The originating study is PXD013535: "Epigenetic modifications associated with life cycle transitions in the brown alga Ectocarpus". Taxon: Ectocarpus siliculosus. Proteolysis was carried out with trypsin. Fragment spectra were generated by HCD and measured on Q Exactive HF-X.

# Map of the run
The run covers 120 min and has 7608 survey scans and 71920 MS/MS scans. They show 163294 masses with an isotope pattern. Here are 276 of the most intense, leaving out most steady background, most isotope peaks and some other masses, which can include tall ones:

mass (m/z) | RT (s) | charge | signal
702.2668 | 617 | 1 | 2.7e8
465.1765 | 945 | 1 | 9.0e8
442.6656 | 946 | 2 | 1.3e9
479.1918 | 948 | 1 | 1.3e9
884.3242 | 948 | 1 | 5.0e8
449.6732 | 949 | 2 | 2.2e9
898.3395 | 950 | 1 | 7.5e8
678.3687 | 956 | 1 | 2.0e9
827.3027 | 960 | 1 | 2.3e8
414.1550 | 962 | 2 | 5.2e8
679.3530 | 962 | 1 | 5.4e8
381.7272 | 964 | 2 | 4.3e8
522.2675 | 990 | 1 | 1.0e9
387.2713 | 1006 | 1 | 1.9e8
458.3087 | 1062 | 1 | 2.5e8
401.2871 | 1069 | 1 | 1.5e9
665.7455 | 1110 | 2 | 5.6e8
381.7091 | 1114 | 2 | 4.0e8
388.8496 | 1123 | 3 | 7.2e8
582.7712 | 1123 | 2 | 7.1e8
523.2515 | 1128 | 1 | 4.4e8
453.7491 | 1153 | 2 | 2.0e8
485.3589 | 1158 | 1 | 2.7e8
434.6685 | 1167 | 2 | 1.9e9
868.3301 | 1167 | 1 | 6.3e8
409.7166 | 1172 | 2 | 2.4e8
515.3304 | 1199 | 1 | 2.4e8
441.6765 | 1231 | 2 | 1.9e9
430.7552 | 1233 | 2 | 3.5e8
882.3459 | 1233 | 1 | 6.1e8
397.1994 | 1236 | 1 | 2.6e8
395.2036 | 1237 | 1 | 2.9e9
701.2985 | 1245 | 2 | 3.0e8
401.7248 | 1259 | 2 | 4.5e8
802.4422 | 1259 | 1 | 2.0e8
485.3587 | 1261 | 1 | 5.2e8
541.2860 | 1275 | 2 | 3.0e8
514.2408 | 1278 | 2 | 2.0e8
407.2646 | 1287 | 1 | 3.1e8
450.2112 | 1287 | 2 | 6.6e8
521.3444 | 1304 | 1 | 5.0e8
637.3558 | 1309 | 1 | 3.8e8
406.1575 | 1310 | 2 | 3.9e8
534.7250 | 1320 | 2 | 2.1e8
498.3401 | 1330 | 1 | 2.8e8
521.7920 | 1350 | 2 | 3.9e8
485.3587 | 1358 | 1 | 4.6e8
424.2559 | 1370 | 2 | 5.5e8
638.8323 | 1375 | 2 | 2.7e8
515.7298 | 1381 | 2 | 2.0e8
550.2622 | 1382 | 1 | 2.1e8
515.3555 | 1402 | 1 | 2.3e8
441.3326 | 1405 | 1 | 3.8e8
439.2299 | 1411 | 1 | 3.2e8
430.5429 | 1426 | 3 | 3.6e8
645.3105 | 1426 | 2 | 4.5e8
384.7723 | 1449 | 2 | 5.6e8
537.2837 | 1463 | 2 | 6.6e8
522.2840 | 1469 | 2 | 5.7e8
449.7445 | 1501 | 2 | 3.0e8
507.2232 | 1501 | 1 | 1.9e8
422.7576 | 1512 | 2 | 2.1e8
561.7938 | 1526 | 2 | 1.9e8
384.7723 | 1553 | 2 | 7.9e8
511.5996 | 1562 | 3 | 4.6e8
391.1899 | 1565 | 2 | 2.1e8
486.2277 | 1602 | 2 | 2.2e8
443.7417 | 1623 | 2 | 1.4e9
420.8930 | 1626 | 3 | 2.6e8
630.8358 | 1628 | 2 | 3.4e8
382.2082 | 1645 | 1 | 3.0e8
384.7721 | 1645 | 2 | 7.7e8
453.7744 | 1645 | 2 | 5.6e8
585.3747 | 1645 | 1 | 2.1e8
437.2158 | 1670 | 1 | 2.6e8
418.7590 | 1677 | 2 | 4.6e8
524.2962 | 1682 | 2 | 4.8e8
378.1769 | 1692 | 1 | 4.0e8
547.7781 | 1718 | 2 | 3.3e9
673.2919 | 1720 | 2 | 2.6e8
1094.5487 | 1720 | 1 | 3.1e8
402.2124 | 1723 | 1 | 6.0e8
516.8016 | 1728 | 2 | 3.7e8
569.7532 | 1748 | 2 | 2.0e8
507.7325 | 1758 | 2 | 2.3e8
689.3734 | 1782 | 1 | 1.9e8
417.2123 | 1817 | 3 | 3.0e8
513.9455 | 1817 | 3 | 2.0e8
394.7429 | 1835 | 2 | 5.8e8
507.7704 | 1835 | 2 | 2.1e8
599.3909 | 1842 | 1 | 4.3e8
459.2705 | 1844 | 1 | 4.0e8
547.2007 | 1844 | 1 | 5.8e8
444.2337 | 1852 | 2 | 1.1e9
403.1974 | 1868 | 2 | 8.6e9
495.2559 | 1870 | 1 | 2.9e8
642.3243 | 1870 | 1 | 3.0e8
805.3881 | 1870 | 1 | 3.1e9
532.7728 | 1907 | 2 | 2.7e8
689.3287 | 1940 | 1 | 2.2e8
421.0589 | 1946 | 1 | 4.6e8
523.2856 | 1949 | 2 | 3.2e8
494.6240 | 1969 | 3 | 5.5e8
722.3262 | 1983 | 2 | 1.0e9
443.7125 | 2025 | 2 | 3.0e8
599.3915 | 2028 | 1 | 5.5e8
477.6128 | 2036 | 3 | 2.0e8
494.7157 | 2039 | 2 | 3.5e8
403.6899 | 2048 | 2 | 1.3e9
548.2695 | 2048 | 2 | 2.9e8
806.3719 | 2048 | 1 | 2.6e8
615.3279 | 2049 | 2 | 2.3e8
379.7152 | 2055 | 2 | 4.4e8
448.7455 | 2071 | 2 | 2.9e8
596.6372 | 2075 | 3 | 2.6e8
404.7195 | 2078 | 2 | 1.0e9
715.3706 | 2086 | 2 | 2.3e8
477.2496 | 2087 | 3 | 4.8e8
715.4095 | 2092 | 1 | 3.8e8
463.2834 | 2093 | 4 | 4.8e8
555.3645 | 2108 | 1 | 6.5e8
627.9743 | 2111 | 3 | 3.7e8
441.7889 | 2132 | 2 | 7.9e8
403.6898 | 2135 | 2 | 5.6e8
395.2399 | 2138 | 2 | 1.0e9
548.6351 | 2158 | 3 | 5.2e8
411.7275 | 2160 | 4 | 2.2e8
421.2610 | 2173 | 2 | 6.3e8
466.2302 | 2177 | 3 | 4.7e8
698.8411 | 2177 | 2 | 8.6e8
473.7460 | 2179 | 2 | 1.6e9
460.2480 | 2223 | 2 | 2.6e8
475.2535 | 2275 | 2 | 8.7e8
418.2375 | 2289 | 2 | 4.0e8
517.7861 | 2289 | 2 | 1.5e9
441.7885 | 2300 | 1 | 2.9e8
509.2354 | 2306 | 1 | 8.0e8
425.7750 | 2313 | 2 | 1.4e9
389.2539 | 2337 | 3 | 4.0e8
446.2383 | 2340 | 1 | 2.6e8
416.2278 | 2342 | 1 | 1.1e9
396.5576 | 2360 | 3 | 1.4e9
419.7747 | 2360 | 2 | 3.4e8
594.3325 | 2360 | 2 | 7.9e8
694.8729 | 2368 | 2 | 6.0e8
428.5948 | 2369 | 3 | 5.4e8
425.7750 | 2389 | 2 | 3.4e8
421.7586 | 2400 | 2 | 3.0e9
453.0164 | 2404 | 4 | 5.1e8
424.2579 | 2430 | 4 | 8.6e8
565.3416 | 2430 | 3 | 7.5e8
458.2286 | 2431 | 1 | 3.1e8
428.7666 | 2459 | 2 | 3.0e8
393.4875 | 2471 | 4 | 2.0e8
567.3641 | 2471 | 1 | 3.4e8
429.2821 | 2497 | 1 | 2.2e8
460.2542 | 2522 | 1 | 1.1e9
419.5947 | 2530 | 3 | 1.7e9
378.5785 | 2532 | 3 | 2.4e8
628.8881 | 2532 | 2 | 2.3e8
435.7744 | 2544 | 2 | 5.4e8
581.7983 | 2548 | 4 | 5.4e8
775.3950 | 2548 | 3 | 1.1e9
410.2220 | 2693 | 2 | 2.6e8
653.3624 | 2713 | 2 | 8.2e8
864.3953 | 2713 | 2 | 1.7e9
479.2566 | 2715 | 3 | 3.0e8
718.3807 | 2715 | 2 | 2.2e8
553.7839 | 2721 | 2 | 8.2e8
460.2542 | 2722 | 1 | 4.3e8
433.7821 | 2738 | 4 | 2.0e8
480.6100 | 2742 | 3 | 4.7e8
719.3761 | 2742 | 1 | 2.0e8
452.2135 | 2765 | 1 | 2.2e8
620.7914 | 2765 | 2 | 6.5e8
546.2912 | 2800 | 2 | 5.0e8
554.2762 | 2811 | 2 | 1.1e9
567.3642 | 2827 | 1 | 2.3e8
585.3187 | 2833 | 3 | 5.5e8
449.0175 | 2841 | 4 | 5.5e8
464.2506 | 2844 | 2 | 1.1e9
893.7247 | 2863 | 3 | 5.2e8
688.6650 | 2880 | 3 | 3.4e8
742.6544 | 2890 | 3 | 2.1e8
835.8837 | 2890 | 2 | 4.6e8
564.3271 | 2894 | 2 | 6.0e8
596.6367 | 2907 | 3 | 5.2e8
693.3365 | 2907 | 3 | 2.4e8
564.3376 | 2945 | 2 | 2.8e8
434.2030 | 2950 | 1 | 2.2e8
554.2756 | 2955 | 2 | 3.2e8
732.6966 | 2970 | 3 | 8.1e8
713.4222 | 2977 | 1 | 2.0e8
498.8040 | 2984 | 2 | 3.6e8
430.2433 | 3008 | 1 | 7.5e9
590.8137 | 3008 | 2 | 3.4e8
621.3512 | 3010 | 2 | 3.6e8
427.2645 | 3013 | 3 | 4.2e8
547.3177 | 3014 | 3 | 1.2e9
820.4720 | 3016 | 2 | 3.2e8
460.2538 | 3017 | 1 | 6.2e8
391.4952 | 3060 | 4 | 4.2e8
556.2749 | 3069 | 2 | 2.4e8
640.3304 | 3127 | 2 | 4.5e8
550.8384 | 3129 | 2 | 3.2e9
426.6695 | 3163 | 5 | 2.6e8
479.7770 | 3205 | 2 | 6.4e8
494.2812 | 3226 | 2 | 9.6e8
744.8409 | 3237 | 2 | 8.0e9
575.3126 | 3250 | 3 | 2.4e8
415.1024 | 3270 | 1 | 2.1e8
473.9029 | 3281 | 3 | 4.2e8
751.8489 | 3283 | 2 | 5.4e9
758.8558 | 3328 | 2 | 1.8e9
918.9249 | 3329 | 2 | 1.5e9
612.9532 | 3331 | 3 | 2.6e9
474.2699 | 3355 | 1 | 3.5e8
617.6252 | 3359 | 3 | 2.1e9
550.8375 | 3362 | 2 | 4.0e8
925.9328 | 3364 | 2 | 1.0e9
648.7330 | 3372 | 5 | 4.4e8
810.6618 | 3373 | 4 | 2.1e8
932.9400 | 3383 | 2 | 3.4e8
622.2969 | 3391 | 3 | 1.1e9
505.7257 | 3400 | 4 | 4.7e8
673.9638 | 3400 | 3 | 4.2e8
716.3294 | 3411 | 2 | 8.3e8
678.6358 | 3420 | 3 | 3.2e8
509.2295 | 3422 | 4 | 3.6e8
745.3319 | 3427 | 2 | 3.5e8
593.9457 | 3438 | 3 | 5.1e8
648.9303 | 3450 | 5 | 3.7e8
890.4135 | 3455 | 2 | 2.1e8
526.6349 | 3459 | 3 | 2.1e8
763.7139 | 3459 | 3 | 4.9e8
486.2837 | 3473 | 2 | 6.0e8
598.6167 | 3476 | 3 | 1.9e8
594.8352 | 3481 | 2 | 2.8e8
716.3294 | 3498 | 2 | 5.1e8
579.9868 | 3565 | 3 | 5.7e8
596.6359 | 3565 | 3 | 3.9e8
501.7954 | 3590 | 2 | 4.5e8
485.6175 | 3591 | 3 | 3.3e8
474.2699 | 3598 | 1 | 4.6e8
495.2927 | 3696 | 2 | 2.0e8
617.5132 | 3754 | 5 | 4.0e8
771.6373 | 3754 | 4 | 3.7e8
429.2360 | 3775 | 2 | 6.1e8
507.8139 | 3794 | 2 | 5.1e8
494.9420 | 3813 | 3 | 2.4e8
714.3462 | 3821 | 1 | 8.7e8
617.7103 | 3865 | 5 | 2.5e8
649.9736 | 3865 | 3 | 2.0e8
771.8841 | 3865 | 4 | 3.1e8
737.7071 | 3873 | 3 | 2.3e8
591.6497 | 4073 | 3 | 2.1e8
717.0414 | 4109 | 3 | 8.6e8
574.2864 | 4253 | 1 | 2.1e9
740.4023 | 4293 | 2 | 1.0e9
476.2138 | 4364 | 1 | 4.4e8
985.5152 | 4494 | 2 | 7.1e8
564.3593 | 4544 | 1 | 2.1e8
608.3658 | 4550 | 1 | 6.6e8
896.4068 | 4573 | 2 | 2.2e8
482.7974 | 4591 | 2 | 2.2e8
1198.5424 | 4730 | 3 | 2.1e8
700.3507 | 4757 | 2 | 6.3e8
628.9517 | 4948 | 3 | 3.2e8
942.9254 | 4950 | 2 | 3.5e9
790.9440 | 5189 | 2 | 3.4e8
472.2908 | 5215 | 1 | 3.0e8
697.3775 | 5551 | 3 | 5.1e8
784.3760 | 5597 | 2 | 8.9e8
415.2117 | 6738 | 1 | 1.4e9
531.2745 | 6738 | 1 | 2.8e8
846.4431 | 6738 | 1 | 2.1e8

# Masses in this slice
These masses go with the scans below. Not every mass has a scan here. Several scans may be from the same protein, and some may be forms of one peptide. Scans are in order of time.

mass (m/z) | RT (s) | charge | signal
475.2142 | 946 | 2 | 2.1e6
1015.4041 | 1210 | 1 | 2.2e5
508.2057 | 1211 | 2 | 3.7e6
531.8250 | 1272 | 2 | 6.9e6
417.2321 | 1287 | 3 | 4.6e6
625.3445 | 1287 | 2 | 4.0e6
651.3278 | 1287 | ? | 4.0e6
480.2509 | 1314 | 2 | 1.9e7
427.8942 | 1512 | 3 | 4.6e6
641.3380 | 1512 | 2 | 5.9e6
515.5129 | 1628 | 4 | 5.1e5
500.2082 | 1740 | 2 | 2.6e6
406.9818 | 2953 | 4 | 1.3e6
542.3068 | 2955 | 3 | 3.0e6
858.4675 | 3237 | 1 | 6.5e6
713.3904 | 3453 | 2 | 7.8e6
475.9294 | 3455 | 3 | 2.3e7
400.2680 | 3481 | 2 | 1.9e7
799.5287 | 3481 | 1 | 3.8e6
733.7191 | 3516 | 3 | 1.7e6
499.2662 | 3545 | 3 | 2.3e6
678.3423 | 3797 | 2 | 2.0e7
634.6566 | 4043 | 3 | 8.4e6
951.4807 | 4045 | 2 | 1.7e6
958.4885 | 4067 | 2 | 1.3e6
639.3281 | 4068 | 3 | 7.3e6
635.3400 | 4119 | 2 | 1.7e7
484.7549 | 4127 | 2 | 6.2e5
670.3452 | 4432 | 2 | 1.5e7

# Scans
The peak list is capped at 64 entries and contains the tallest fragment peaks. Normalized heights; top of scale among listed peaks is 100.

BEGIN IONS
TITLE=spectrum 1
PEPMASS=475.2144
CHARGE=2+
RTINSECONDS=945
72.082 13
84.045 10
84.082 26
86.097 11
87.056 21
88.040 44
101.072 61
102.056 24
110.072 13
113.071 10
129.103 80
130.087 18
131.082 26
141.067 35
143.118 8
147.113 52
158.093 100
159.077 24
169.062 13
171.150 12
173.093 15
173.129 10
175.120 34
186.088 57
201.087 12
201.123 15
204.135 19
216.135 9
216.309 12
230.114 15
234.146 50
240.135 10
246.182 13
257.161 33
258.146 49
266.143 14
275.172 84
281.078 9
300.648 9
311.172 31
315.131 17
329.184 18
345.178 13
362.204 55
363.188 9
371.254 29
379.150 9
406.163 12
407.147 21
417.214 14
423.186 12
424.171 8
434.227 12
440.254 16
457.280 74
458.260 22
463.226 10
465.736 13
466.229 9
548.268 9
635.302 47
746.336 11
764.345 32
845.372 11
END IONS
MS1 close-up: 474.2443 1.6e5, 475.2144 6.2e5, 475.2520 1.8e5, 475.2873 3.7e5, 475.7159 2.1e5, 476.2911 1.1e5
Interpretation: NAESNAESK
Match probability: 0.99
Protein: 60S ribosomal protein L17 (Esi_0263_0041, D7FU31)
Peak assignments: y1 +K (147.11); y2 +S (234.15); y3 +E (363.19); y4 +A (434.23); y5 +N (548.27); y6 +S (635.30); y7 +E (764.35); b2 +NA (186.09); b3 +E (315.13); y1-H2O (129.10); y1-NH3 (130.09); y2-H2O (216.14); y3-H2O (345.18); y7-H2O (746.34); b2-NH3 (169.06); a1 (87.06); a2 (158.09); imm(E-H2O) (84.05); imm(K-NH3) (84.08); imm(E) (102.06)

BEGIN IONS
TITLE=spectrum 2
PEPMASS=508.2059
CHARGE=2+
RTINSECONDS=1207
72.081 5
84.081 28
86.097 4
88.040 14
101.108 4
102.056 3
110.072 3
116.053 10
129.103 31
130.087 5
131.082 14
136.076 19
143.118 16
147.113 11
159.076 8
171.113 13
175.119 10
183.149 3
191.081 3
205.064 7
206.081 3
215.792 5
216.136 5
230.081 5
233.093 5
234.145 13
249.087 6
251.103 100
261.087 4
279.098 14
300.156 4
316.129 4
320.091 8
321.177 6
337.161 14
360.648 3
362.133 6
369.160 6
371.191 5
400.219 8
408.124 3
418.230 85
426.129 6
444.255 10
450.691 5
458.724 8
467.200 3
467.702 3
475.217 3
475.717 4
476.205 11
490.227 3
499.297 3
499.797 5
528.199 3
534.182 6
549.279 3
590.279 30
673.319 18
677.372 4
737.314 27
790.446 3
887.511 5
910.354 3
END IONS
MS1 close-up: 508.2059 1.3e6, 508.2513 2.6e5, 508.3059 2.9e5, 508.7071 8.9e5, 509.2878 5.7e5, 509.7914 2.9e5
Interpretation: DYM[+15.9949]GDPSSK
Match probability: 0.99
Protein: 60S ribosomal protein L17 (Esi_0263_0041, D7FU31)
Peak assignments: y1 +K (147.11); y2 +S (234.15); y3 +S (321.18); y4 +P (418.23); y6 +GD (590.28); y7 +M[+15.9949] (737.31); y7++ (369.16); y8++ +Y (450.69); b2 +DY (279.10); b3 +M[+15.9949] (426.13); y1-H2O (129.10); y1-NH3 (130.09); y2-H2O (216.14); y4-H2O (400.22); y7-CH4SO (673.32); y7-CH4SO++ (337.16); y7-NH3++ (360.65); b2-H2O (261.09); b3-CH4SO (362.13); b3-H2O (408.12); b5-CH4SO (534.18); a1 (88.04); a2 (251.10); precursor-CH4SO++ (476.21); internal M[+15.9949]G (205.06); internal M[+15.9949]GD (320.09); imm(K-NH3) (84.08); imm(K) (101.11); imm(Y) (136.08)

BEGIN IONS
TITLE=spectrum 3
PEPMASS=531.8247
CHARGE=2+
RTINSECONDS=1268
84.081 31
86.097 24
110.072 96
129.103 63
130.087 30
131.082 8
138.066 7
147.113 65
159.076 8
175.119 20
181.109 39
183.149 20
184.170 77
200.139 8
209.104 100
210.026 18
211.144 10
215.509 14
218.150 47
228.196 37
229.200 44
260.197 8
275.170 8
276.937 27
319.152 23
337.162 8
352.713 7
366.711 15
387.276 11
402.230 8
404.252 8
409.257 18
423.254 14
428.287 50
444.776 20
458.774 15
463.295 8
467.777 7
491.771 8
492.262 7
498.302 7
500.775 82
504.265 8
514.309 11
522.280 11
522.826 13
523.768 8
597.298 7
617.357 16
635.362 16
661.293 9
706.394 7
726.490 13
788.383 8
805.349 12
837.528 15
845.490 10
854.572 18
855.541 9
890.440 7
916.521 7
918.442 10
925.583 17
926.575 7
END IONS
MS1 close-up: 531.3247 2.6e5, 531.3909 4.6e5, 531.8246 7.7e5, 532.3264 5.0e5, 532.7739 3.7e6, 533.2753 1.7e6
Interpretation: HAQGKLPIAK
Match probability: 0.99
Protein: 60S ribosomal protein L17 (Esi_0263_0041, D7FU31)
Peak assignments: y1 +K (147.11); y2 +A (218.15); y4 +PI (428.29); y7 +GKL (726.49); y9 +AQ (925.58); y9++ (463.30); b2 +HA (209.10); b3 +Q (337.16); b5 +GK (522.28); b6 +L (635.36); b7++ +P (366.71); b8++ +I (423.25); b9++ +A (458.77); y1-H2O (129.10); y1-NH3 (130.09); y2-H2O (200.14); b3-H2O (319.15); b5-H2O (504.27); b6-H2O (617.36); a2 (181.11); internal LP-CO (183.15); internal LP (211.14); imm(K-NH3) (84.08); imm(L/I) (86.10); imm(H) (110.07)

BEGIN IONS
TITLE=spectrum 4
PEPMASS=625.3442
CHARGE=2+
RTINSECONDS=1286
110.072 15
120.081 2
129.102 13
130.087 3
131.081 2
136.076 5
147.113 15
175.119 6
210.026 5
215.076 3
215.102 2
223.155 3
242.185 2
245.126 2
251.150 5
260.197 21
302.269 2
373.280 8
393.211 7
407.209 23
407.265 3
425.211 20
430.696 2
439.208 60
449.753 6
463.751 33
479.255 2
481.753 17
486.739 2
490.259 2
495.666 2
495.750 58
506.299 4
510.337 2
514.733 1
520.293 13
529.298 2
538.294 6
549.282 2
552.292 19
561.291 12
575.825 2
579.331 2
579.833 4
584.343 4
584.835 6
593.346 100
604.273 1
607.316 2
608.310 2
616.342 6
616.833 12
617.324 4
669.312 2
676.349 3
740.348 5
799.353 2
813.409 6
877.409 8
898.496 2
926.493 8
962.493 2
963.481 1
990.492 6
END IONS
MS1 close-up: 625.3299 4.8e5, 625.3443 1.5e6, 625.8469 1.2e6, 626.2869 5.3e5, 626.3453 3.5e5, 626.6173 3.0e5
Interpretation: HM[+15.9949]REVAHLIK
Match probability: 0.99
Protein: 60S ribosomal protein L17 (Esi_0263_0041, D7FU31)
Peak assignments: y1 +K (147.11); y2 +I (260.20); y3 +L (373.28); y4 +H (510.34); b5 (669.31); b6 +A (740.35); b7 +H (877.41); b7++ (439.21); b8 +L (990.49); b8++ (495.75); b9++ +I (552.29); y1-H2O (129.10); y1-NH3 (130.09); y2-H2O (242.19); b6-CH4SO (676.35); b7-CH4SO (813.41); b7-NH3++ (430.70); b8-CH4SO (926.49); a8 (962.49); precursor-CH4SO++ (593.35); precursor-H2O++ (616.34); precursor-NH3++ (616.83); internal HL-CO (223.16); internal HL (251.15); imm(H) (110.07)

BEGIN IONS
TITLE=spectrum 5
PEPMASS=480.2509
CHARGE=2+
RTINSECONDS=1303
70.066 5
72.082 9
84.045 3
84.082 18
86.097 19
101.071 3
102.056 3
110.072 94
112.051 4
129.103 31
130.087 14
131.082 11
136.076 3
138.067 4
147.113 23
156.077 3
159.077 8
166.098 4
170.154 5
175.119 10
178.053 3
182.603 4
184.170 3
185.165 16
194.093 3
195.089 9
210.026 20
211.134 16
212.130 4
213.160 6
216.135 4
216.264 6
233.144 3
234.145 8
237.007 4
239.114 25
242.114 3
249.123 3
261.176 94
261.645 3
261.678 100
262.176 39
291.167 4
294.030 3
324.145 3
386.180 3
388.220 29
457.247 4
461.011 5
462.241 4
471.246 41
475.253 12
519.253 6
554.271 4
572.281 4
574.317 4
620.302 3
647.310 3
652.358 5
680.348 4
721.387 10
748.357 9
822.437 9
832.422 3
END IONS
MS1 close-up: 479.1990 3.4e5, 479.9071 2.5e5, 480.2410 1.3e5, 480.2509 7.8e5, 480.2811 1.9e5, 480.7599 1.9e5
Interpretation: HTFVSPGSK
Match probability: 0.99
Protein: 60S ribosomal protein L17 (Esi_0263_0041, D7FU31)
Peak assignments: y1 +K (147.11); y2 +S (234.15); y3 +G (291.17); y4 +P (388.22); y5 +S (475.25); y6 +V (574.32); y7 +F (721.39); y8 +T (822.44); b2 +HT (239.11); b3 +F (386.18); b5 +VS (572.28); y1-H2O (129.10); y1-NH3 (130.09); y2-H2O (216.14); y5-H2O (457.25); b5-H2O (554.27); precursor-H2O++ (471.25); internal SPG (242.11); imm(P) (70.07); imm(V) (72.08); imm(K-NH3) (84.08); imm(H) (110.07)

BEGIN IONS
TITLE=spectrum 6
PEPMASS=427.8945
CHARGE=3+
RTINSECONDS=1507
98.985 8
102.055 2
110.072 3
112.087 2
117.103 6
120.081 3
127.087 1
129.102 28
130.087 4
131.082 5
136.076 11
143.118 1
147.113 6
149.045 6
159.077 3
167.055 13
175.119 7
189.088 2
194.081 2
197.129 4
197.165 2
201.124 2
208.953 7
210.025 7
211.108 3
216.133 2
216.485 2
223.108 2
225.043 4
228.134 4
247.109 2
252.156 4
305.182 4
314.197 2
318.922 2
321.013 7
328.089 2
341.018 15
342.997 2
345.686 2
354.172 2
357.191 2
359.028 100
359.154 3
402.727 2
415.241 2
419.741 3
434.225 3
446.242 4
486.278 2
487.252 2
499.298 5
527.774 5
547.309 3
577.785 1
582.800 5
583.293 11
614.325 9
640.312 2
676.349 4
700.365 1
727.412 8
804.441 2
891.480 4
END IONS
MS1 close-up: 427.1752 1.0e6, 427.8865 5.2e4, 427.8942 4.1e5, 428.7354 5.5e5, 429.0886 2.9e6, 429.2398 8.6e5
Interpretation: VQYSKEIEGTK
Match probability: 0.99
Protein: 60S ribosomal protein L17 (Esi_0263_0041, D7FU31)
Peak assignments: y1 +K (147.11); y3 +GT (305.18); y4 +E (434.23); y5 +I (547.31); y6 +E (676.35); y7 +K (804.44); y7++ (402.73); y8 +S (891.48); y8++ (446.24); y9++ +Y (527.77); b2 +VQ (228.13); y1-H2O (129.10); y1-NH3 (130.09); y10-H2O++ (582.80); y10-NH3++ (583.29); b2-NH3 (211.11); imm(E) (102.06); imm(Y) (136.08)

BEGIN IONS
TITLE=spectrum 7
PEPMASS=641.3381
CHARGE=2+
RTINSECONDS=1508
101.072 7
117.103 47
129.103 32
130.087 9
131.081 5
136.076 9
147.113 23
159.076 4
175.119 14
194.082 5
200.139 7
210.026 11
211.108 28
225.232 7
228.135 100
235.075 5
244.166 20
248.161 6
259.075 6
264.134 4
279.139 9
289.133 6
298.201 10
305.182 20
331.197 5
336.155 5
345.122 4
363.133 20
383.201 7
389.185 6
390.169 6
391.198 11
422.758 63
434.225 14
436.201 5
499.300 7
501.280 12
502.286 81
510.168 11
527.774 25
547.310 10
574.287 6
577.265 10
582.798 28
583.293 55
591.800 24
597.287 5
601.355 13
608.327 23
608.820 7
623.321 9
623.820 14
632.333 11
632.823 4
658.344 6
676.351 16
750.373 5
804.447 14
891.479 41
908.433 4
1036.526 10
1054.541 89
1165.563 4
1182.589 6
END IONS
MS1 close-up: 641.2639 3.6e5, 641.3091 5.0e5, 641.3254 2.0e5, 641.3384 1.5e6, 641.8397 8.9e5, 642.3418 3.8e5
Same neutral mass as scan 6, at another charge and at about the same time. Recurring here: that scan's y1, y3, y4, y5, y6, y7, y8 and y9++.
Interpretation: VQYSKEIEGTK
Match probability: 0.99
Protein: 60S ribosomal protein L17 (Esi_0263_0041, D7FU31)
Peak assignments: y1 +K (147.11); y2 +T (248.16); y3 +G (305.18); y4 +E (434.23); y5 +I (547.31); y6 +E (676.35); y7 +K (804.45); y8 +S (891.48); y9 +Y (1054.54); y9++ (527.77); y10++ +Q (591.80); b2 +VQ (228.14); b3 +Y (391.20); y1-H2O (129.10); y1-NH3 (130.09); y6-H2O (658.34); y9-H2O (1036.53); y10-H2O++ (582.80); y10-NH3++ (583.29); b2-NH3 (211.11); a2 (200.14); precursor-H2O++ (632.33); precursor-NH3++ (632.82); internal GT-CO (131.08); internal GT (159.08); imm(Q) (101.07); imm(Y) (136.08)

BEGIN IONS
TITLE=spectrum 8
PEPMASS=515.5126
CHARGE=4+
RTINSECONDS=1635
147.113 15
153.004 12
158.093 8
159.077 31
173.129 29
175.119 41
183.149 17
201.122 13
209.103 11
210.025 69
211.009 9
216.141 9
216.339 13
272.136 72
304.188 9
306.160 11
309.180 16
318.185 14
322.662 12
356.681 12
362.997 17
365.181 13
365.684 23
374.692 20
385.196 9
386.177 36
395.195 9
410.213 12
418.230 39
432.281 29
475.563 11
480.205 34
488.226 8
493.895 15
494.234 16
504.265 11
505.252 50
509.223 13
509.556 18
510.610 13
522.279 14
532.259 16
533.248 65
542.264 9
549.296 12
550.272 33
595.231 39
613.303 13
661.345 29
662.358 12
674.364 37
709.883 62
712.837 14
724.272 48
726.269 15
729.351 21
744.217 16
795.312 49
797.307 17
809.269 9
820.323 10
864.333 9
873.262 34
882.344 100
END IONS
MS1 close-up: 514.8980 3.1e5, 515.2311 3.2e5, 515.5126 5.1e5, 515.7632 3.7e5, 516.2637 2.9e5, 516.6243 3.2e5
Against scan 3, this peptide measures about 996.39 Da heavier. The peaks in common include that scan's b2, b5 and y1.
Interpretation: HAQGKLPIAKDYM[+15.9949]GDPSSK
Match probability: 0.90
Protein: 60S ribosomal protein L17 (Esi_0263_0041, D7FU31)
Peak assignments: y1 +K (147.11); y4 +PSS (418.23); y13++ (712.84); y13+++ (475.56); b2 +HA (209.10); b5 +QGK (522.28); b6++ +L (318.19); b5-H2O (504.27); b5-NH3 (505.25); b6-H2O++ (309.18)

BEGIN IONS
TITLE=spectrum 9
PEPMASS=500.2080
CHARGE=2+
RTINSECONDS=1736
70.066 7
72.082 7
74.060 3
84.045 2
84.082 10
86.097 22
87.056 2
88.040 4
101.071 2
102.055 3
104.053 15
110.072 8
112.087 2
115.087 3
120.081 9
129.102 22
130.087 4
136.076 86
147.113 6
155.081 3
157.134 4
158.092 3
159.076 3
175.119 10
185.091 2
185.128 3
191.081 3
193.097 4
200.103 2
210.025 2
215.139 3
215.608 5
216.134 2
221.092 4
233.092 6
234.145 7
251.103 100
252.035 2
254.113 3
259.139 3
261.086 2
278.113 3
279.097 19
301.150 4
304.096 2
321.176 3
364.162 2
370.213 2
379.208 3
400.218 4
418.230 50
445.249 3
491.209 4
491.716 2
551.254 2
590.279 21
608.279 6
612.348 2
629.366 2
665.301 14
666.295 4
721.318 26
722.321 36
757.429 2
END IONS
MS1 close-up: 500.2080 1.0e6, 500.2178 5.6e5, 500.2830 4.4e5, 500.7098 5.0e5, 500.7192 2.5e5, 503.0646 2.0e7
Compared with scan 2, this peptide measures about 16.00 Da lighter. Shared peaks include that scan's b2, y1, y2, y3, y4 and y6. Moved by the same mass: scan 2's y7 to 721.32.
Interpretation: DYMGDPSSK
Match probability: 0.99
Protein: 60S ribosomal protein L17 (Esi_0263_0041, D7FU31)
Peak assignments: y1 +K (147.11); y2 +S (234.15); y3 +S (321.18); y4 +P (418.23); y6 +GD (590.28); y7 +M (721.32); b2 +DY (279.10); y1-H2O (129.10); y1-NH3 (130.09); y2-H2O (216.13); y4-H2O (400.22); b2-H2O (261.09); a1 (88.04); a2 (251.10); precursor-H2O++ (491.21); internal PS (185.09); internal MGD (304.10); imm(P) (70.07); imm(K-NH3) (84.08); imm(M) (104.05); imm(Y) (136.08)

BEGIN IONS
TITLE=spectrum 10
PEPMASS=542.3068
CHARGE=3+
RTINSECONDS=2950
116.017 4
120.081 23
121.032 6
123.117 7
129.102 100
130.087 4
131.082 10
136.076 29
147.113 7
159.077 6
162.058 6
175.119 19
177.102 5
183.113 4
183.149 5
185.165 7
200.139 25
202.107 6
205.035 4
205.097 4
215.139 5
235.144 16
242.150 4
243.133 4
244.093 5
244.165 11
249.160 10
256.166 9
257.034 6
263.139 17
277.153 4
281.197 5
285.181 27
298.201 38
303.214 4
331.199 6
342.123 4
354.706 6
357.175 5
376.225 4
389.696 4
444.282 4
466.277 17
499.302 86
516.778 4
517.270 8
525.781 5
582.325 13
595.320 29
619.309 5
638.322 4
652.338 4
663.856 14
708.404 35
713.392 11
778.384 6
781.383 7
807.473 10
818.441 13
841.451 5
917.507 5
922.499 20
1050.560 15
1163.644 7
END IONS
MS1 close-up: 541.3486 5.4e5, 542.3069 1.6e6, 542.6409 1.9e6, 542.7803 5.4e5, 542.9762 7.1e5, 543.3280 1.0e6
Interpretation: AKVYLQDVLEYKR
Match probability: 0.99
Protein: 60S ribosomal protein L17 (Esi_0263_0041, D7FU31)
Peak assignments: y1 +R (175.12); y2 +K (303.21); y3 +Y (466.28); y4 +E (595.32); y5 +L (708.40); y5++ (354.71); y6 +V (807.47); y7 +D (922.50); y8 +Q (1050.56); y8++ (525.78); y9 +L (1163.64); y9++ (582.33); y10++ +Y (663.86); y11++ +V (713.39); b2 +AK (200.14); b7 (818.44); b8 +V (917.51); y8-H2O++ (516.78); y8-NH3++ (517.27); b2-NH3 (183.11); b3-H2O (281.20); internal LQD (357.18); internal VYL (376.23); imm(Y) (136.08)

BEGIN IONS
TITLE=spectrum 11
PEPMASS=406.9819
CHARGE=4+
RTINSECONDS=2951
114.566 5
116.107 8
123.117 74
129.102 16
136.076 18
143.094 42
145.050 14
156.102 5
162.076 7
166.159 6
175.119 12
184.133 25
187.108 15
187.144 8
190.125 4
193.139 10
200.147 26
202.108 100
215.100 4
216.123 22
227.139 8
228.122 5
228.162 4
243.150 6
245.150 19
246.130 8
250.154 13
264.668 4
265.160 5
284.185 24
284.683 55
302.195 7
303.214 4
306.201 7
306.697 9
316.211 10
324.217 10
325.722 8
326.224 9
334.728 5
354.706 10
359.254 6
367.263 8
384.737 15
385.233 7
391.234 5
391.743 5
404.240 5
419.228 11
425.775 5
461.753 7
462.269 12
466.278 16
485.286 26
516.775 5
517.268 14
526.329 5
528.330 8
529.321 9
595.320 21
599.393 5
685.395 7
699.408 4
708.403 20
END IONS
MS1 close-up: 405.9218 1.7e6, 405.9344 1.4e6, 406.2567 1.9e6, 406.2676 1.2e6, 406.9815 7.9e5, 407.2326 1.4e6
The same neutral mass as scan 10, at another charge and at about the same time. Shared peaks include that scan's y1, y2, y3, y4, y5 and y5++.
Interpretation: AKVYLQDVLEYKR
Match probability: 0.99
Protein: 60S ribosomal protein L17 (Esi_0263_0041, D7FU31)
Peak assignments: y1 +R (175.12); y2 +K (303.21); y3 +Y (466.28); y4 +E (595.32); y5 +L (708.40); y5++ (354.71); y6++ +V (404.24); y7++ +D (461.75); b4 (462.27); y8-H2O++ (516.78); y8-NH3++ (517.27); imm(Y) (136.08)

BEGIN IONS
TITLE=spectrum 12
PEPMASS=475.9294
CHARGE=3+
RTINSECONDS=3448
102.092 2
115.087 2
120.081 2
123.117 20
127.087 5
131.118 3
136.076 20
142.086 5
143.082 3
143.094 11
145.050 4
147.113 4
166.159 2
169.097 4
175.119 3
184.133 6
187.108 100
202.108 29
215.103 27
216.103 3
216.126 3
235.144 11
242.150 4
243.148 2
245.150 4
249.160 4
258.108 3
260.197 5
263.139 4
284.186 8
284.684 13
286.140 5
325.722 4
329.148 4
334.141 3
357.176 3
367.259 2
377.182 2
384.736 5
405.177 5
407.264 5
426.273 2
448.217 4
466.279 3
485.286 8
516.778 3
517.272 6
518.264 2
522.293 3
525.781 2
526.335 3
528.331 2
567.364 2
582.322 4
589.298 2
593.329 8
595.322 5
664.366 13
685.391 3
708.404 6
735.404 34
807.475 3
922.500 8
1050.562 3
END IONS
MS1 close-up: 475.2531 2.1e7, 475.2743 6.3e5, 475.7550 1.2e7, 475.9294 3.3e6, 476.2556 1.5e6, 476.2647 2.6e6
Against scan 11, the neutral mass is about 199.13 Da lighter. Shared peaks include scan 11's y1, y3, y4 and y5. Moved by the same mass: scan 11's b4 to 263.14 (b2 here).
Interpretation: VYLQDVLEYKR
Match probability: 0.99
Protein: 60S ribosomal protein L17 (Esi_0263_0041, D7FU31)
Peak assignments: y1 +R (175.12); y3 +YK (466.28); y4 +E (595.32); y5 +L (708.40); y6 +V (807.48); y7 +D (922.50); y8 +Q (1050.56); y8++ (525.78); y9++ +L (582.32); b2 +VY (263.14); y8-H2O++ (516.78); y8-NH3++ (517.27); a2 (235.14); imm(Y) (136.08)
Probably co-isolated: DVAAADFIK, 2+, precursor 475.25. Ions: y1 (147.11); b2 (215.10); y2 (260.20); b3 (286.14); b4 (357.18); y3 (407.26); y4 (522.29); y5 (593.33); y6 (664.37); y7 (735.40)

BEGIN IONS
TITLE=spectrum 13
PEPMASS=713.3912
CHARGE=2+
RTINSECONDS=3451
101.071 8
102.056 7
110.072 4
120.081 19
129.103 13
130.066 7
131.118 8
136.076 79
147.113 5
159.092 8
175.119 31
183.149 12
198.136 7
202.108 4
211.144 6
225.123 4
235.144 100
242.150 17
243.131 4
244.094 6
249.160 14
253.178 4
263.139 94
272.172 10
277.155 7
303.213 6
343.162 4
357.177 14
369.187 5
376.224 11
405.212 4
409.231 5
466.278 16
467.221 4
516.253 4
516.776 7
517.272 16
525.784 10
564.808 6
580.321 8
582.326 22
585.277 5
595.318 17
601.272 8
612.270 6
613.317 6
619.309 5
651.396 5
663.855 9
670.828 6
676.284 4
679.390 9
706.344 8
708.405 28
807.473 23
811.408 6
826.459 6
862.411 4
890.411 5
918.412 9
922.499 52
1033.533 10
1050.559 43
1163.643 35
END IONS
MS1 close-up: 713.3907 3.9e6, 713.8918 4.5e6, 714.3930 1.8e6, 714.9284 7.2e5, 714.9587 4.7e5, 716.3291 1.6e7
The same neutral mass as scan 12, at another charge and at about the same time. Shared peaks include that scan's y3, y4, y5, y6, y7, y8, y8++ and y9++.
Interpretation: VYLQDVLEYKR
Match probability: 0.99
Protein: 60S ribosomal protein L17 (Esi_0263_0041, D7FU31)
Peak assignments: y1 +R (175.12); y2 +K (303.21); y3 +Y (466.28); y4 +E (595.32); y5 +L (708.41); y6 +V (807.47); y7 +D (922.50); y8 +Q (1050.56); y8++ (525.78); y9 +L (1163.64); y9++ (582.33); y10++ +Y (663.86); b2 +VY (263.14); b3 +L (376.22); b5 +QD (619.31); y8-NH3 (1033.53); y8-H2O++ (516.78); y8-NH3++ (517.27); a2 (235.14); internal LQ (242.15); internal QD (244.09); internal YL-CO (249.16); internal YL (277.16); internal QDV (343.16); internal LQD (357.18); internal YLQ (405.21); imm(Q) (101.07); imm(E) (102.06); imm(Y) (136.08)

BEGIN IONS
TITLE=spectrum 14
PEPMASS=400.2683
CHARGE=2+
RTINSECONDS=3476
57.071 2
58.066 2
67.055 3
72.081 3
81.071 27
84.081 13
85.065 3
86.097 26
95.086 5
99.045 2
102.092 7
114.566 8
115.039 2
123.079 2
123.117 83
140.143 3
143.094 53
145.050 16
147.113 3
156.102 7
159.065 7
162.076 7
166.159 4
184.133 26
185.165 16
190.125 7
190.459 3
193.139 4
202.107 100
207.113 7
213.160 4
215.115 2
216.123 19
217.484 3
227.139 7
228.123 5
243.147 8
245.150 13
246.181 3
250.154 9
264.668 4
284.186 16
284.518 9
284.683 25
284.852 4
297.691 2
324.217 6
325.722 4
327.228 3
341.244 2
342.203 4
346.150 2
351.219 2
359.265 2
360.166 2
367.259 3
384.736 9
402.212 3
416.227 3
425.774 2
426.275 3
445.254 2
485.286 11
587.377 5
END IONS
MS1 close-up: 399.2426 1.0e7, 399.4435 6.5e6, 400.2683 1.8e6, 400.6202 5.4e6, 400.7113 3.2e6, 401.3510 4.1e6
Interpretation: IVLDLVK
Match probability: 0.90
Protein: 60S ribosomal protein L17 (Esi_0263_0041, D7FU31)
Peak assignments: y1 +K (147.11); y2 +V (246.18); y3 +L (359.27); y5 +LD (587.38); b2 +IV (213.16); a2 (185.17); imm(V) (72.08); imm(K-NH3) (84.08); imm(L/I) (86.10)

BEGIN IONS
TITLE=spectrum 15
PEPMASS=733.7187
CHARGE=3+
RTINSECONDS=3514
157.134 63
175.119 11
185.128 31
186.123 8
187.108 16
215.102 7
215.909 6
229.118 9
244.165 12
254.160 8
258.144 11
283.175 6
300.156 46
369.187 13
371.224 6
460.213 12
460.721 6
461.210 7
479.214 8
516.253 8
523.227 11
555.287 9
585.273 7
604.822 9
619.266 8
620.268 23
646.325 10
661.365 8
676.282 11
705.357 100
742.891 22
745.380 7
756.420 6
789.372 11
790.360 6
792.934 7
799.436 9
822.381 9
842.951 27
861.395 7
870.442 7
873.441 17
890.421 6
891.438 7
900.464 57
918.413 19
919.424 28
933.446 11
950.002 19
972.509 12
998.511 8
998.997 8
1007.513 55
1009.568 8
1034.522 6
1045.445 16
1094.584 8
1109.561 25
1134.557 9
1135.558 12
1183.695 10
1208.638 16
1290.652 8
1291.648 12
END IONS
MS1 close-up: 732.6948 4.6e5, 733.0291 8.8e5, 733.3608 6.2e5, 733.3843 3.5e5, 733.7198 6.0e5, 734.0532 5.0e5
Interpretation: ALDVDSLYIVHVQC[+57.0215]NRAPK picked at isotope +1
Match probability: 0.99
Protein: 60S ribosomal protein L17 (Esi_0263_0041, D7FU31)
Peak assignments: y2 +PK (244.17); y6 (745.38); y7 +Q (873.44); y8 +V (972.51); y9 +H (1109.56); y9++ (555.29); y10 +V (1208.64); y10++ (604.82); y11++ +I (661.37); y12++ +Y (742.89); y13++ +L (799.44); y14++ +S (842.95); y15++ +D (900.46); y16++ +V (950.00); y17++ +D (1007.51); b2 +AL (185.13); b3 +D (300.16); y17-H2O++ (998.51); y17-NH3++ (999.00); a2 (157.13); internal DV-CO (187.11); internal DV (215.10); internal LD (229.12); internal DSLY (479.21)

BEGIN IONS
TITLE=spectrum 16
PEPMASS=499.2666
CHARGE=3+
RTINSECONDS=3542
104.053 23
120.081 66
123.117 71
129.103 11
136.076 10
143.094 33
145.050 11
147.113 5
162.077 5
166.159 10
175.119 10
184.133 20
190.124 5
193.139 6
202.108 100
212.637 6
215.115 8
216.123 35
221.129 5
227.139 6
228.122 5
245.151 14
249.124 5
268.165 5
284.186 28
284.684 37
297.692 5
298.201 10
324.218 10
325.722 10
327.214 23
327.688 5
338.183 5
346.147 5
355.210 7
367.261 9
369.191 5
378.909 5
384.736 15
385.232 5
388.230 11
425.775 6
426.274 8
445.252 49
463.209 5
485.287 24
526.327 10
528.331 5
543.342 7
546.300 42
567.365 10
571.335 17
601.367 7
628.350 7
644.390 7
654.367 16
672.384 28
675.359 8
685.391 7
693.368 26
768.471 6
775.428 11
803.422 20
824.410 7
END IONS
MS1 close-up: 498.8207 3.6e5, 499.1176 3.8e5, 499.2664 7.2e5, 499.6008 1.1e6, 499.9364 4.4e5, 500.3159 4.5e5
Interpretation: RAVPFTMFTGGVGR
Match probability: 0.99
Protein: 60S ribosomal protein L17 (Esi_0263_0041, D7FU31)
Peak assignments: y1 +R (175.12); y4 +GVG (388.23); y5 +G (445.25); y6 +T (546.30); y7 +F (693.37); y8 +M (824.41); b3 +RAV (327.21); b4++ +P (212.64); b5 +F (571.34); b6 +T (672.38); b7 +M (803.42); y2-NH3 (215.12); y7-H2O (675.36); y7-H2O++ (338.18); b6-H2O (654.37); b6-H2O++ (327.69); a5 (543.34); a6 (644.39); a7 (775.43); internal AVP (268.17); imm(M) (104.05); imm(F) (120.08)

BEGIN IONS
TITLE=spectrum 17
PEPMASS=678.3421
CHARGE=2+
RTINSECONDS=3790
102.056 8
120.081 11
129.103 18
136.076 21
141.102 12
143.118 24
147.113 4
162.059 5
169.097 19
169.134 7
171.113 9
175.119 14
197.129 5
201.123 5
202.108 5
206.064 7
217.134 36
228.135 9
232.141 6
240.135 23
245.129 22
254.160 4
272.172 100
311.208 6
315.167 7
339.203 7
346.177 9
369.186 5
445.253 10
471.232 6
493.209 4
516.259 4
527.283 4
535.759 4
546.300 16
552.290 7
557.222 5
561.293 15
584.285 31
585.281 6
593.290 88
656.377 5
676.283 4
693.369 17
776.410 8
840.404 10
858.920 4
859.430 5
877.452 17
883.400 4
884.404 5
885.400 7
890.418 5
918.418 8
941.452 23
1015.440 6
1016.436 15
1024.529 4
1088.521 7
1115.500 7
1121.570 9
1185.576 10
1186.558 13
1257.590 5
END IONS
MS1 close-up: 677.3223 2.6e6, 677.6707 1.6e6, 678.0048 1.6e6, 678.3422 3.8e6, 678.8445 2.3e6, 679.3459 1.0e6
Against scan 16, this peptide measures about 140.11 Da lighter. The peaks in common include scan 16's y1, y5, y6 and y7.
Interpretation: AVPFTM[+15.9949]FTGGVGR
Match probability: 0.99
Protein: 60S ribosomal protein L17 (Esi_0263_0041, D7FU31)
Peak assignments: y1 +R (175.12); y2 +G (232.14); y5 +GGV (445.25); y6 +T (546.30); y7 +F (693.37); y8 +M[+15.9949] (840.40); y9 +T (941.45); y9++ (471.23); y10 +F (1088.52); y11 +P (1185.58); y11++ (593.29); b2 +AV (171.11); y8-CH4SO (776.41); y9-CH4SO (877.45); y10-CH4SO (1024.53); y10-H2O++ (535.76); y11-CH4SO (1121.57); y11-CH4SO++ (561.29); y11-H2O++ (584.29); a2 (143.12); internal TGGV (315.17); internal PFT (346.18); internal PFTM[+15.9949] (493.21); imm(F) (120.08)

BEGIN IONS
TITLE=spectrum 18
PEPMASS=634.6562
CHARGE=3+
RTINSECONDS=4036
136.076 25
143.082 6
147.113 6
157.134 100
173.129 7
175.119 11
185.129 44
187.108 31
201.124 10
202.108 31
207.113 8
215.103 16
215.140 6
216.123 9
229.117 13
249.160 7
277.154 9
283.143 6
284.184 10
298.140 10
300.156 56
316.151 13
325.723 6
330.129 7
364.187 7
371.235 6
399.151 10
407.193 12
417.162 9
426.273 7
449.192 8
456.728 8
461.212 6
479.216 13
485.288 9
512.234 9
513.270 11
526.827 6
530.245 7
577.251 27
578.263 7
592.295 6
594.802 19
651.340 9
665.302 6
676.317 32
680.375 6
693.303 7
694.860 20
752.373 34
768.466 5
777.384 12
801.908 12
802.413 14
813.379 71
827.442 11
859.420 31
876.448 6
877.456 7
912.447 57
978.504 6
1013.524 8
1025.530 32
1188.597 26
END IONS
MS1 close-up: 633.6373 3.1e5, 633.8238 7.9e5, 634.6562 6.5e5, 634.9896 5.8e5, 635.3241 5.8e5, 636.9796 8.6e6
Interpretation: ALDVDSLYIVHVQC[+57.0215]NR
Match probability: 0.99
Protein: 60S ribosomal protein L17 (Esi_0263_0041, D7FU31)
Peak assignments: y1 +R (175.12); y3 +C[+57.0215]N (449.19); y4 +Q (577.25); y5 +V (676.32); y6 +H (813.38); y6++ (407.19); y7 +V (912.45); y7++ (456.73); y8 +I (1025.53); y8++ (513.27); y9 +Y (1188.60); y9++ (594.80); y10++ +L (651.34); y11++ +S (694.86); y12++ +D (752.37); y13++ +V (801.91); y14++ +D (859.42); b2 +AL (185.13); b3 +D (300.16); a2 (157.13); internal SL-CO (173.13); internal DV-CO (187.11); internal SL (201.12); internal DV (215.10); internal LD (229.12); internal LY-CO (249.16); internal LY (277.15); internal DSL-H2O (298.14); internal DSL (316.15); internal DVD (330.13); internal SLY (364.19); internal DVDS (417.16); internal DSLY (479.22); imm(Y) (136.08); y13++ iso1 (802.41)

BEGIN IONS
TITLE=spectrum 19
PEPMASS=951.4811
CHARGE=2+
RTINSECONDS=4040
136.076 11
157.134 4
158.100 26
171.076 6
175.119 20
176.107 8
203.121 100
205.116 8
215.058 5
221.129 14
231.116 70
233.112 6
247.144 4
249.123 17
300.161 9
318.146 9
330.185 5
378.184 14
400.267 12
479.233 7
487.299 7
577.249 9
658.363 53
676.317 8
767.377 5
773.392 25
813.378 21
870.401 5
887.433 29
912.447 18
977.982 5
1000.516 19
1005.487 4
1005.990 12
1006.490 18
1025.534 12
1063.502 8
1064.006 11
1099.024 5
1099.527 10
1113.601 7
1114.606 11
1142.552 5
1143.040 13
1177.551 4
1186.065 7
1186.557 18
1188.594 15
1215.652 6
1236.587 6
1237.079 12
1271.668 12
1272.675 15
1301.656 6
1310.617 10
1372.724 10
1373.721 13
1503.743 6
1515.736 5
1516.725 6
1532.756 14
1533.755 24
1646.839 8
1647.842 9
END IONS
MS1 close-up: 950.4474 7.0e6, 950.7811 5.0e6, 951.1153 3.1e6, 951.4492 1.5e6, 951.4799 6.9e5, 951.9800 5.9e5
Same neutral mass as scan 18, at another charge and at about the same time. Shared peaks include scan 18's b3, y1, y4, y5, y6, y7, y8 and y9.
Interpretation: ALDVDSLYIVHVQC[+57.0215]NR
Match probability: 0.99
Protein: 60S ribosomal protein L17 (Esi_0263_0041, D7FU31)
Peak assignments: y1 +R (175.12); y4 +QC[+57.0215]N (577.25); y5 +V (676.32); y6 +H (813.38); y7 +V (912.45); y8 +I (1025.53); y9 +Y (1188.59); y10 +L (1301.66); y12 +DS (1503.74); b3 +ALD (300.16); a2 (157.13); imm(Y) (136.08)

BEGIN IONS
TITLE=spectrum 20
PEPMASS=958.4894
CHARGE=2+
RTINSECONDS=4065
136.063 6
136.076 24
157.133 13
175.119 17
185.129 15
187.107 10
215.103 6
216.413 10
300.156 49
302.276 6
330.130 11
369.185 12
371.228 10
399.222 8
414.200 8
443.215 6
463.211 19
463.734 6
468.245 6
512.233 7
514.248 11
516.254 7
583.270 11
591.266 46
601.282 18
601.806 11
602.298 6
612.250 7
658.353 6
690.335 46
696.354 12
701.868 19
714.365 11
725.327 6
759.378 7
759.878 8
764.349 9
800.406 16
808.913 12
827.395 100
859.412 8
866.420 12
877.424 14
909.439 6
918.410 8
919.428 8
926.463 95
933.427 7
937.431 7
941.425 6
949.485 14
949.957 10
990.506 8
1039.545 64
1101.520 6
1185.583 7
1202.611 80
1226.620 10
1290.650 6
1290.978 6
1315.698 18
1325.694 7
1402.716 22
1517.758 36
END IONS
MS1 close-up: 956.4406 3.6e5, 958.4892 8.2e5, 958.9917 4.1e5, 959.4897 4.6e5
Against scan 19, the neutral mass is about 14.02 Da heavier. Shared peaks include scan 19's b3. Shifted by that mass: scan 19's y4 to 591.27, y5 to 690.34, y6 to 827.40, y7 to 926.46, y8 to 1039.55.
Interpretation: ALDVDSLYIVHVQC[+57.0215]NR[+14.0157]
Match probability: 0.99
Protein: 60S ribosomal protein L17 (Esi_0263_0041, D7FU31)
Peak assignments: y3 +C[+57.0215]NR[+14.0157] (463.21); y4 +Q (591.27); y5 +V (690.34); y6 +H (827.40); y7 +V (926.46); y8 +I (1039.55); y9 +Y (1202.61); y9++ (601.81); y10 +L (1315.70); y10++ (658.35); y11 +S (1402.72); y11++ (701.87); y12 +D (1517.76); y12++ (759.38); y13++ +V (808.91); y14++ +D (866.42); b2 +AL (185.13); b3 +D (300.16); b4 +V (399.22); b5 +D (514.25); b6 +S (601.28); b7 +L (714.37); b8 +Y (877.42); b9 +I (990.51); b11 +VH (1226.62); b12 +V (1325.69); y7-NH3 (909.44); y9-NH3 (1185.58); y13-NH3++ (800.41); b6-H2O (583.27); b7-H2O (696.35); b8-H2O (859.41); a2 (157.13); a4 (371.23); precursor-H2O++ (949.49); precursor-NH3++ (949.96); internal DV-CO (187.11); internal DV (215.10); internal DVD (330.13); internal LDVD (443.22); imm(Y) (136.08); y12++ iso1 (759.88)

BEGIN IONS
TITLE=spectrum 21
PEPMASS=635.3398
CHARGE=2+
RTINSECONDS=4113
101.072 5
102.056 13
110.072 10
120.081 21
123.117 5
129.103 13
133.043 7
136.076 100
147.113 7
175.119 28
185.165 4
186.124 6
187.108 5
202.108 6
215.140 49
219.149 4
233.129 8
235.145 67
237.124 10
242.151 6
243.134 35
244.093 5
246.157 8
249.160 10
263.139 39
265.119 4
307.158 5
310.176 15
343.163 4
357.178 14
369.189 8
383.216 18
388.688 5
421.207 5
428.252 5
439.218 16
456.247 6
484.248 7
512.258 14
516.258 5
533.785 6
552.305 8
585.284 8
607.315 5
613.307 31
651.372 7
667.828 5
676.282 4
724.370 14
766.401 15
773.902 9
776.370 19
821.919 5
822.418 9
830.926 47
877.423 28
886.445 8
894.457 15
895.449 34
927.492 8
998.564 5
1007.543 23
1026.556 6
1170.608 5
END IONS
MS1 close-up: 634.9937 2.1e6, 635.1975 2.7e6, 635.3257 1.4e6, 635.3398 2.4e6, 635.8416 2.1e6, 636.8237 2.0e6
Compared with scan 12, the neutral mass is about 156.10 Da lighter. Shared peaks include that scan's b2. Shifted by that mass: scan 12's y3 to 310.18 (y2 here), y4 to 439.22 (y3 here), y5 to 552.31 (y4 here), y6 to 651.37 (y5 here), y7 to 766.40 (y6 here).
Interpretation: VYLQDVLEYK
Match probability: 0.99
Protein: 60S ribosomal protein L17 (Esi_0263_0041, D7FU31)
Peak assignments: y1 +K (147.11); y2 +Y (310.18); y3 +E (439.22); y4 +L (552.31); y5 +V (651.37); y6 +D (766.40); y7 +Q (894.46); y8 +L (1007.54); y9 +Y (1170.61); b2 +VY (263.14); y1-H2O (129.10); y3-H2O (421.21); a2 (235.15); internal QDV (343.16); internal LQD (357.18); internal LQDV (456.25); imm(Q) (101.07); imm(E) (102.06); imm(Y) (136.08)

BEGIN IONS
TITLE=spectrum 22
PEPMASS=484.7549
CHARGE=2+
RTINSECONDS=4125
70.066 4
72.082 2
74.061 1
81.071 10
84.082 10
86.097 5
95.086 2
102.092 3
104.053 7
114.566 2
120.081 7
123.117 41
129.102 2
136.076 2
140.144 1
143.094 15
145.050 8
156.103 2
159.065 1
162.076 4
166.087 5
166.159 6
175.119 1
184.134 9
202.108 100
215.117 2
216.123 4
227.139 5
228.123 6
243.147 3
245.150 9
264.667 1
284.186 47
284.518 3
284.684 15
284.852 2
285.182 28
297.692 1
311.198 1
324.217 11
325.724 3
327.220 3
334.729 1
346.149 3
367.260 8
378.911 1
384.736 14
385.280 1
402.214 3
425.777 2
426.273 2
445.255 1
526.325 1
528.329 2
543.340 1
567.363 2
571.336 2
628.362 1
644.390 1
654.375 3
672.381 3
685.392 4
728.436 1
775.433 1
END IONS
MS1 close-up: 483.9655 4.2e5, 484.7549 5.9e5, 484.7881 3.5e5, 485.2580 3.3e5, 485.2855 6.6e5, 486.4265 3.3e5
Interpretation: RAVPFTMF
Match probability: 0.35
Protein: 60S ribosomal protein L17 (Esi_0263_0041, D7FU31), if the peptide is right
Peak assignments: y1 +F (166.09); b3 +RAV (327.22); b5 +PF (571.34); b6 +T (672.38); b7++ +M (402.21); b6-H2O (654.38); a5 (543.34); a6 (644.39); imm(P) (70.07); imm(V) (72.08); imm(T) (74.06); imm(M) (104.05); imm(F) (120.08)

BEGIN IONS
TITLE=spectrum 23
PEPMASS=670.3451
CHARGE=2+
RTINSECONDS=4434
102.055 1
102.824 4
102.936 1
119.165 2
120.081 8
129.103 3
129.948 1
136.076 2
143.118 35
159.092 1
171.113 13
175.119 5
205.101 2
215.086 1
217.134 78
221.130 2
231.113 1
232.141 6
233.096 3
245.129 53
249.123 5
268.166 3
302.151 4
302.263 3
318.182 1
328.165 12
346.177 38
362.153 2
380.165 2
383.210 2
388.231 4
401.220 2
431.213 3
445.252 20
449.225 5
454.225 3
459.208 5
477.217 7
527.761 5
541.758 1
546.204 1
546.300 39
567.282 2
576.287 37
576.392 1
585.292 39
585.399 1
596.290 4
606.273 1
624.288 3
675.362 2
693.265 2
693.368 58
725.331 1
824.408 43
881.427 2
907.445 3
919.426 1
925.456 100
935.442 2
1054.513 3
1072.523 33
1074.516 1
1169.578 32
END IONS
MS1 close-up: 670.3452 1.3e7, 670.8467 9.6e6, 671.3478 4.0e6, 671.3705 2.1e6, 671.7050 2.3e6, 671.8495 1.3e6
Against scan 17, this peptide measures about 15.99 Da lighter. Recurring here: scan 17's b2, y1, y2, y5, y6 and y7. Shifted by that mass, divided by the ion's charge: that scan's y8 to 824.41, y9 to 925.46, y10 to 1072.52, y11 to 1169.58, y11++ to 585.29.
Interpretation: AVPFTMFTGGVGR
Match probability: 0.99
Protein: 60S ribosomal protein L17 (Esi_0263_0041, D7FU31)
Peak assignments: y1 +R (175.12); y2 +G (232.14); y4 +GV (388.23); y5 +G (445.25); y6 +T (546.30); y7 +F (693.37); y8 +M (824.41); y9 +T (925.46); y10 +F (1072.52); y11 +P (1169.58); y11++ (585.29); b2 +AV (171.11); b3 +P (268.17); y7-H2O (675.36); y9-H2O (907.45); y9-H2O++ (454.23); y10-H2O (1054.51); y10-H2O++ (527.76); y11-H2O++ (576.29); a2 (143.12); internal TM-CO (205.10); internal TM-H2O (215.09); internal PF-CO (217.13); internal FT-CO (221.13); internal FT-H2O (231.11); internal TM (233.10); internal PF (245.13); internal FT (249.12); internal PFT-H2O (328.17); internal PFT (346.18); internal FTM-H2O (362.15); internal FTM (380.17); internal PFTM (477.22); internal PFTMF (624.29); internal PFTMFT (725.33); imm(F) (120.08)

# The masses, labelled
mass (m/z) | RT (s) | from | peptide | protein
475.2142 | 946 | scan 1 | NAESNAESK | 60S ribosomal protein L17 (D7FU31)
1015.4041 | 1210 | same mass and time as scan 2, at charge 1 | DYM[+15.9949]GDPSSK | 60S ribosomal protein L17 (D7FU31)
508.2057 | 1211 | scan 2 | DYM[+15.9949]GDPSSK | 60S ribosomal protein L17 (D7FU31)
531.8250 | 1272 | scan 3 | HAQGKLPIAK | 60S ribosomal protein L17 (D7FU31)
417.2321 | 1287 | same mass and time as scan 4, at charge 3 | HM[+15.9949]REVAHLIK | 60S ribosomal protein L17 (D7FU31)
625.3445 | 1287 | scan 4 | HM[+15.9949]REVAHLIK | 60S ribosomal protein L17 (D7FU31)
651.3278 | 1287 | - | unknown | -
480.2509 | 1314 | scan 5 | HTFVSPGSK | 60S ribosomal protein L17 (D7FU31)
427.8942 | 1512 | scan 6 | VQYSKEIEGTK | 60S ribosomal protein L17 (D7FU31)
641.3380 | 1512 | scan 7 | VQYSKEIEGTK | 60S ribosomal protein L17 (D7FU31)
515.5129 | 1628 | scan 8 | HAQGKLPIAKDYM[+15.9949]GDPSSK | 60S ribosomal protein L17 (D7FU31)
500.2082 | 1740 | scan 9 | DYMGDPSSK | 60S ribosomal protein L17 (D7FU31)
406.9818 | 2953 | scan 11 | AKVYLQDVLEYKR | 60S ribosomal protein L17 (D7FU31)
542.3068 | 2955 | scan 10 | AKVYLQDVLEYKR | 60S ribosomal protein L17 (D7FU31)
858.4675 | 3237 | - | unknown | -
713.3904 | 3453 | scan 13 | VYLQDVLEYKR | 60S ribosomal protein L17 (D7FU31)
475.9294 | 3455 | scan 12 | VYLQDVLEYKR | 60S ribosomal protein L17 (D7FU31)
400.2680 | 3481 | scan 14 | IVLDLVK | 60S ribosomal protein L17 (D7FU31)
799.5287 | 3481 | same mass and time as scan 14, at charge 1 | IVLDLVK | 60S ribosomal protein L17 (D7FU31)
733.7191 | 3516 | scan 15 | ALDVDSLYIVHVQC[+57.0215]NRAPK picked at isotope +1 | 60S ribosomal protein L17 (D7FU31)
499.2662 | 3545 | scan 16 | RAVPFTMFTGGVGR | 60S ribosomal protein L17 (D7FU31)
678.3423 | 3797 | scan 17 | AVPFTM[+15.9949]FTGGVGR | 60S ribosomal protein L17 (D7FU31)
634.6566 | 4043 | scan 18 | ALDVDSLYIVHVQC[+57.0215]NR | 60S ribosomal protein L17 (D7FU31)
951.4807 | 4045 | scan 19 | ALDVDSLYIVHVQC[+57.0215]NR | 60S ribosomal protein L17 (D7FU31)
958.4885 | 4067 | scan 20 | ALDVDSLYIVHVQC[+57.0215]NR[+14.0157] | 60S ribosomal protein L17 (D7FU31)
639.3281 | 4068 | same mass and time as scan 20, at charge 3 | ALDVDSLYIVHVQC[+57.0215]NR[+14.0157] | 60S ribosomal protein L17 (D7FU31)
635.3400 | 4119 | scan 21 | VYLQDVLEYK | 60S ribosomal protein L17 (D7FU31)
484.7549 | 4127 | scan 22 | RAVPFTMF (only a guess) | 60S ribosomal protein L17 (D7FU31), if the peptide is right
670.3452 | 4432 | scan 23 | AVPFTMFTGGVGR | 60S ribosomal protein L17 (D7FU31)

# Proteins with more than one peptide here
- Scans 1, 2, 3, 4, 5, 6, 7, 8, 9, 10, 11, 12, 13, 14, 15, 16, 17, 18, 19, 20, 21 and 23: 15 peptides of 60S ribosomal protein L17 (Esi_0263_0041, D7FU31). These scans cover residues 2-12, 27-36, 43-87, 96-104 and 114-148 of its 209 residues. Scan 22 may belong here too.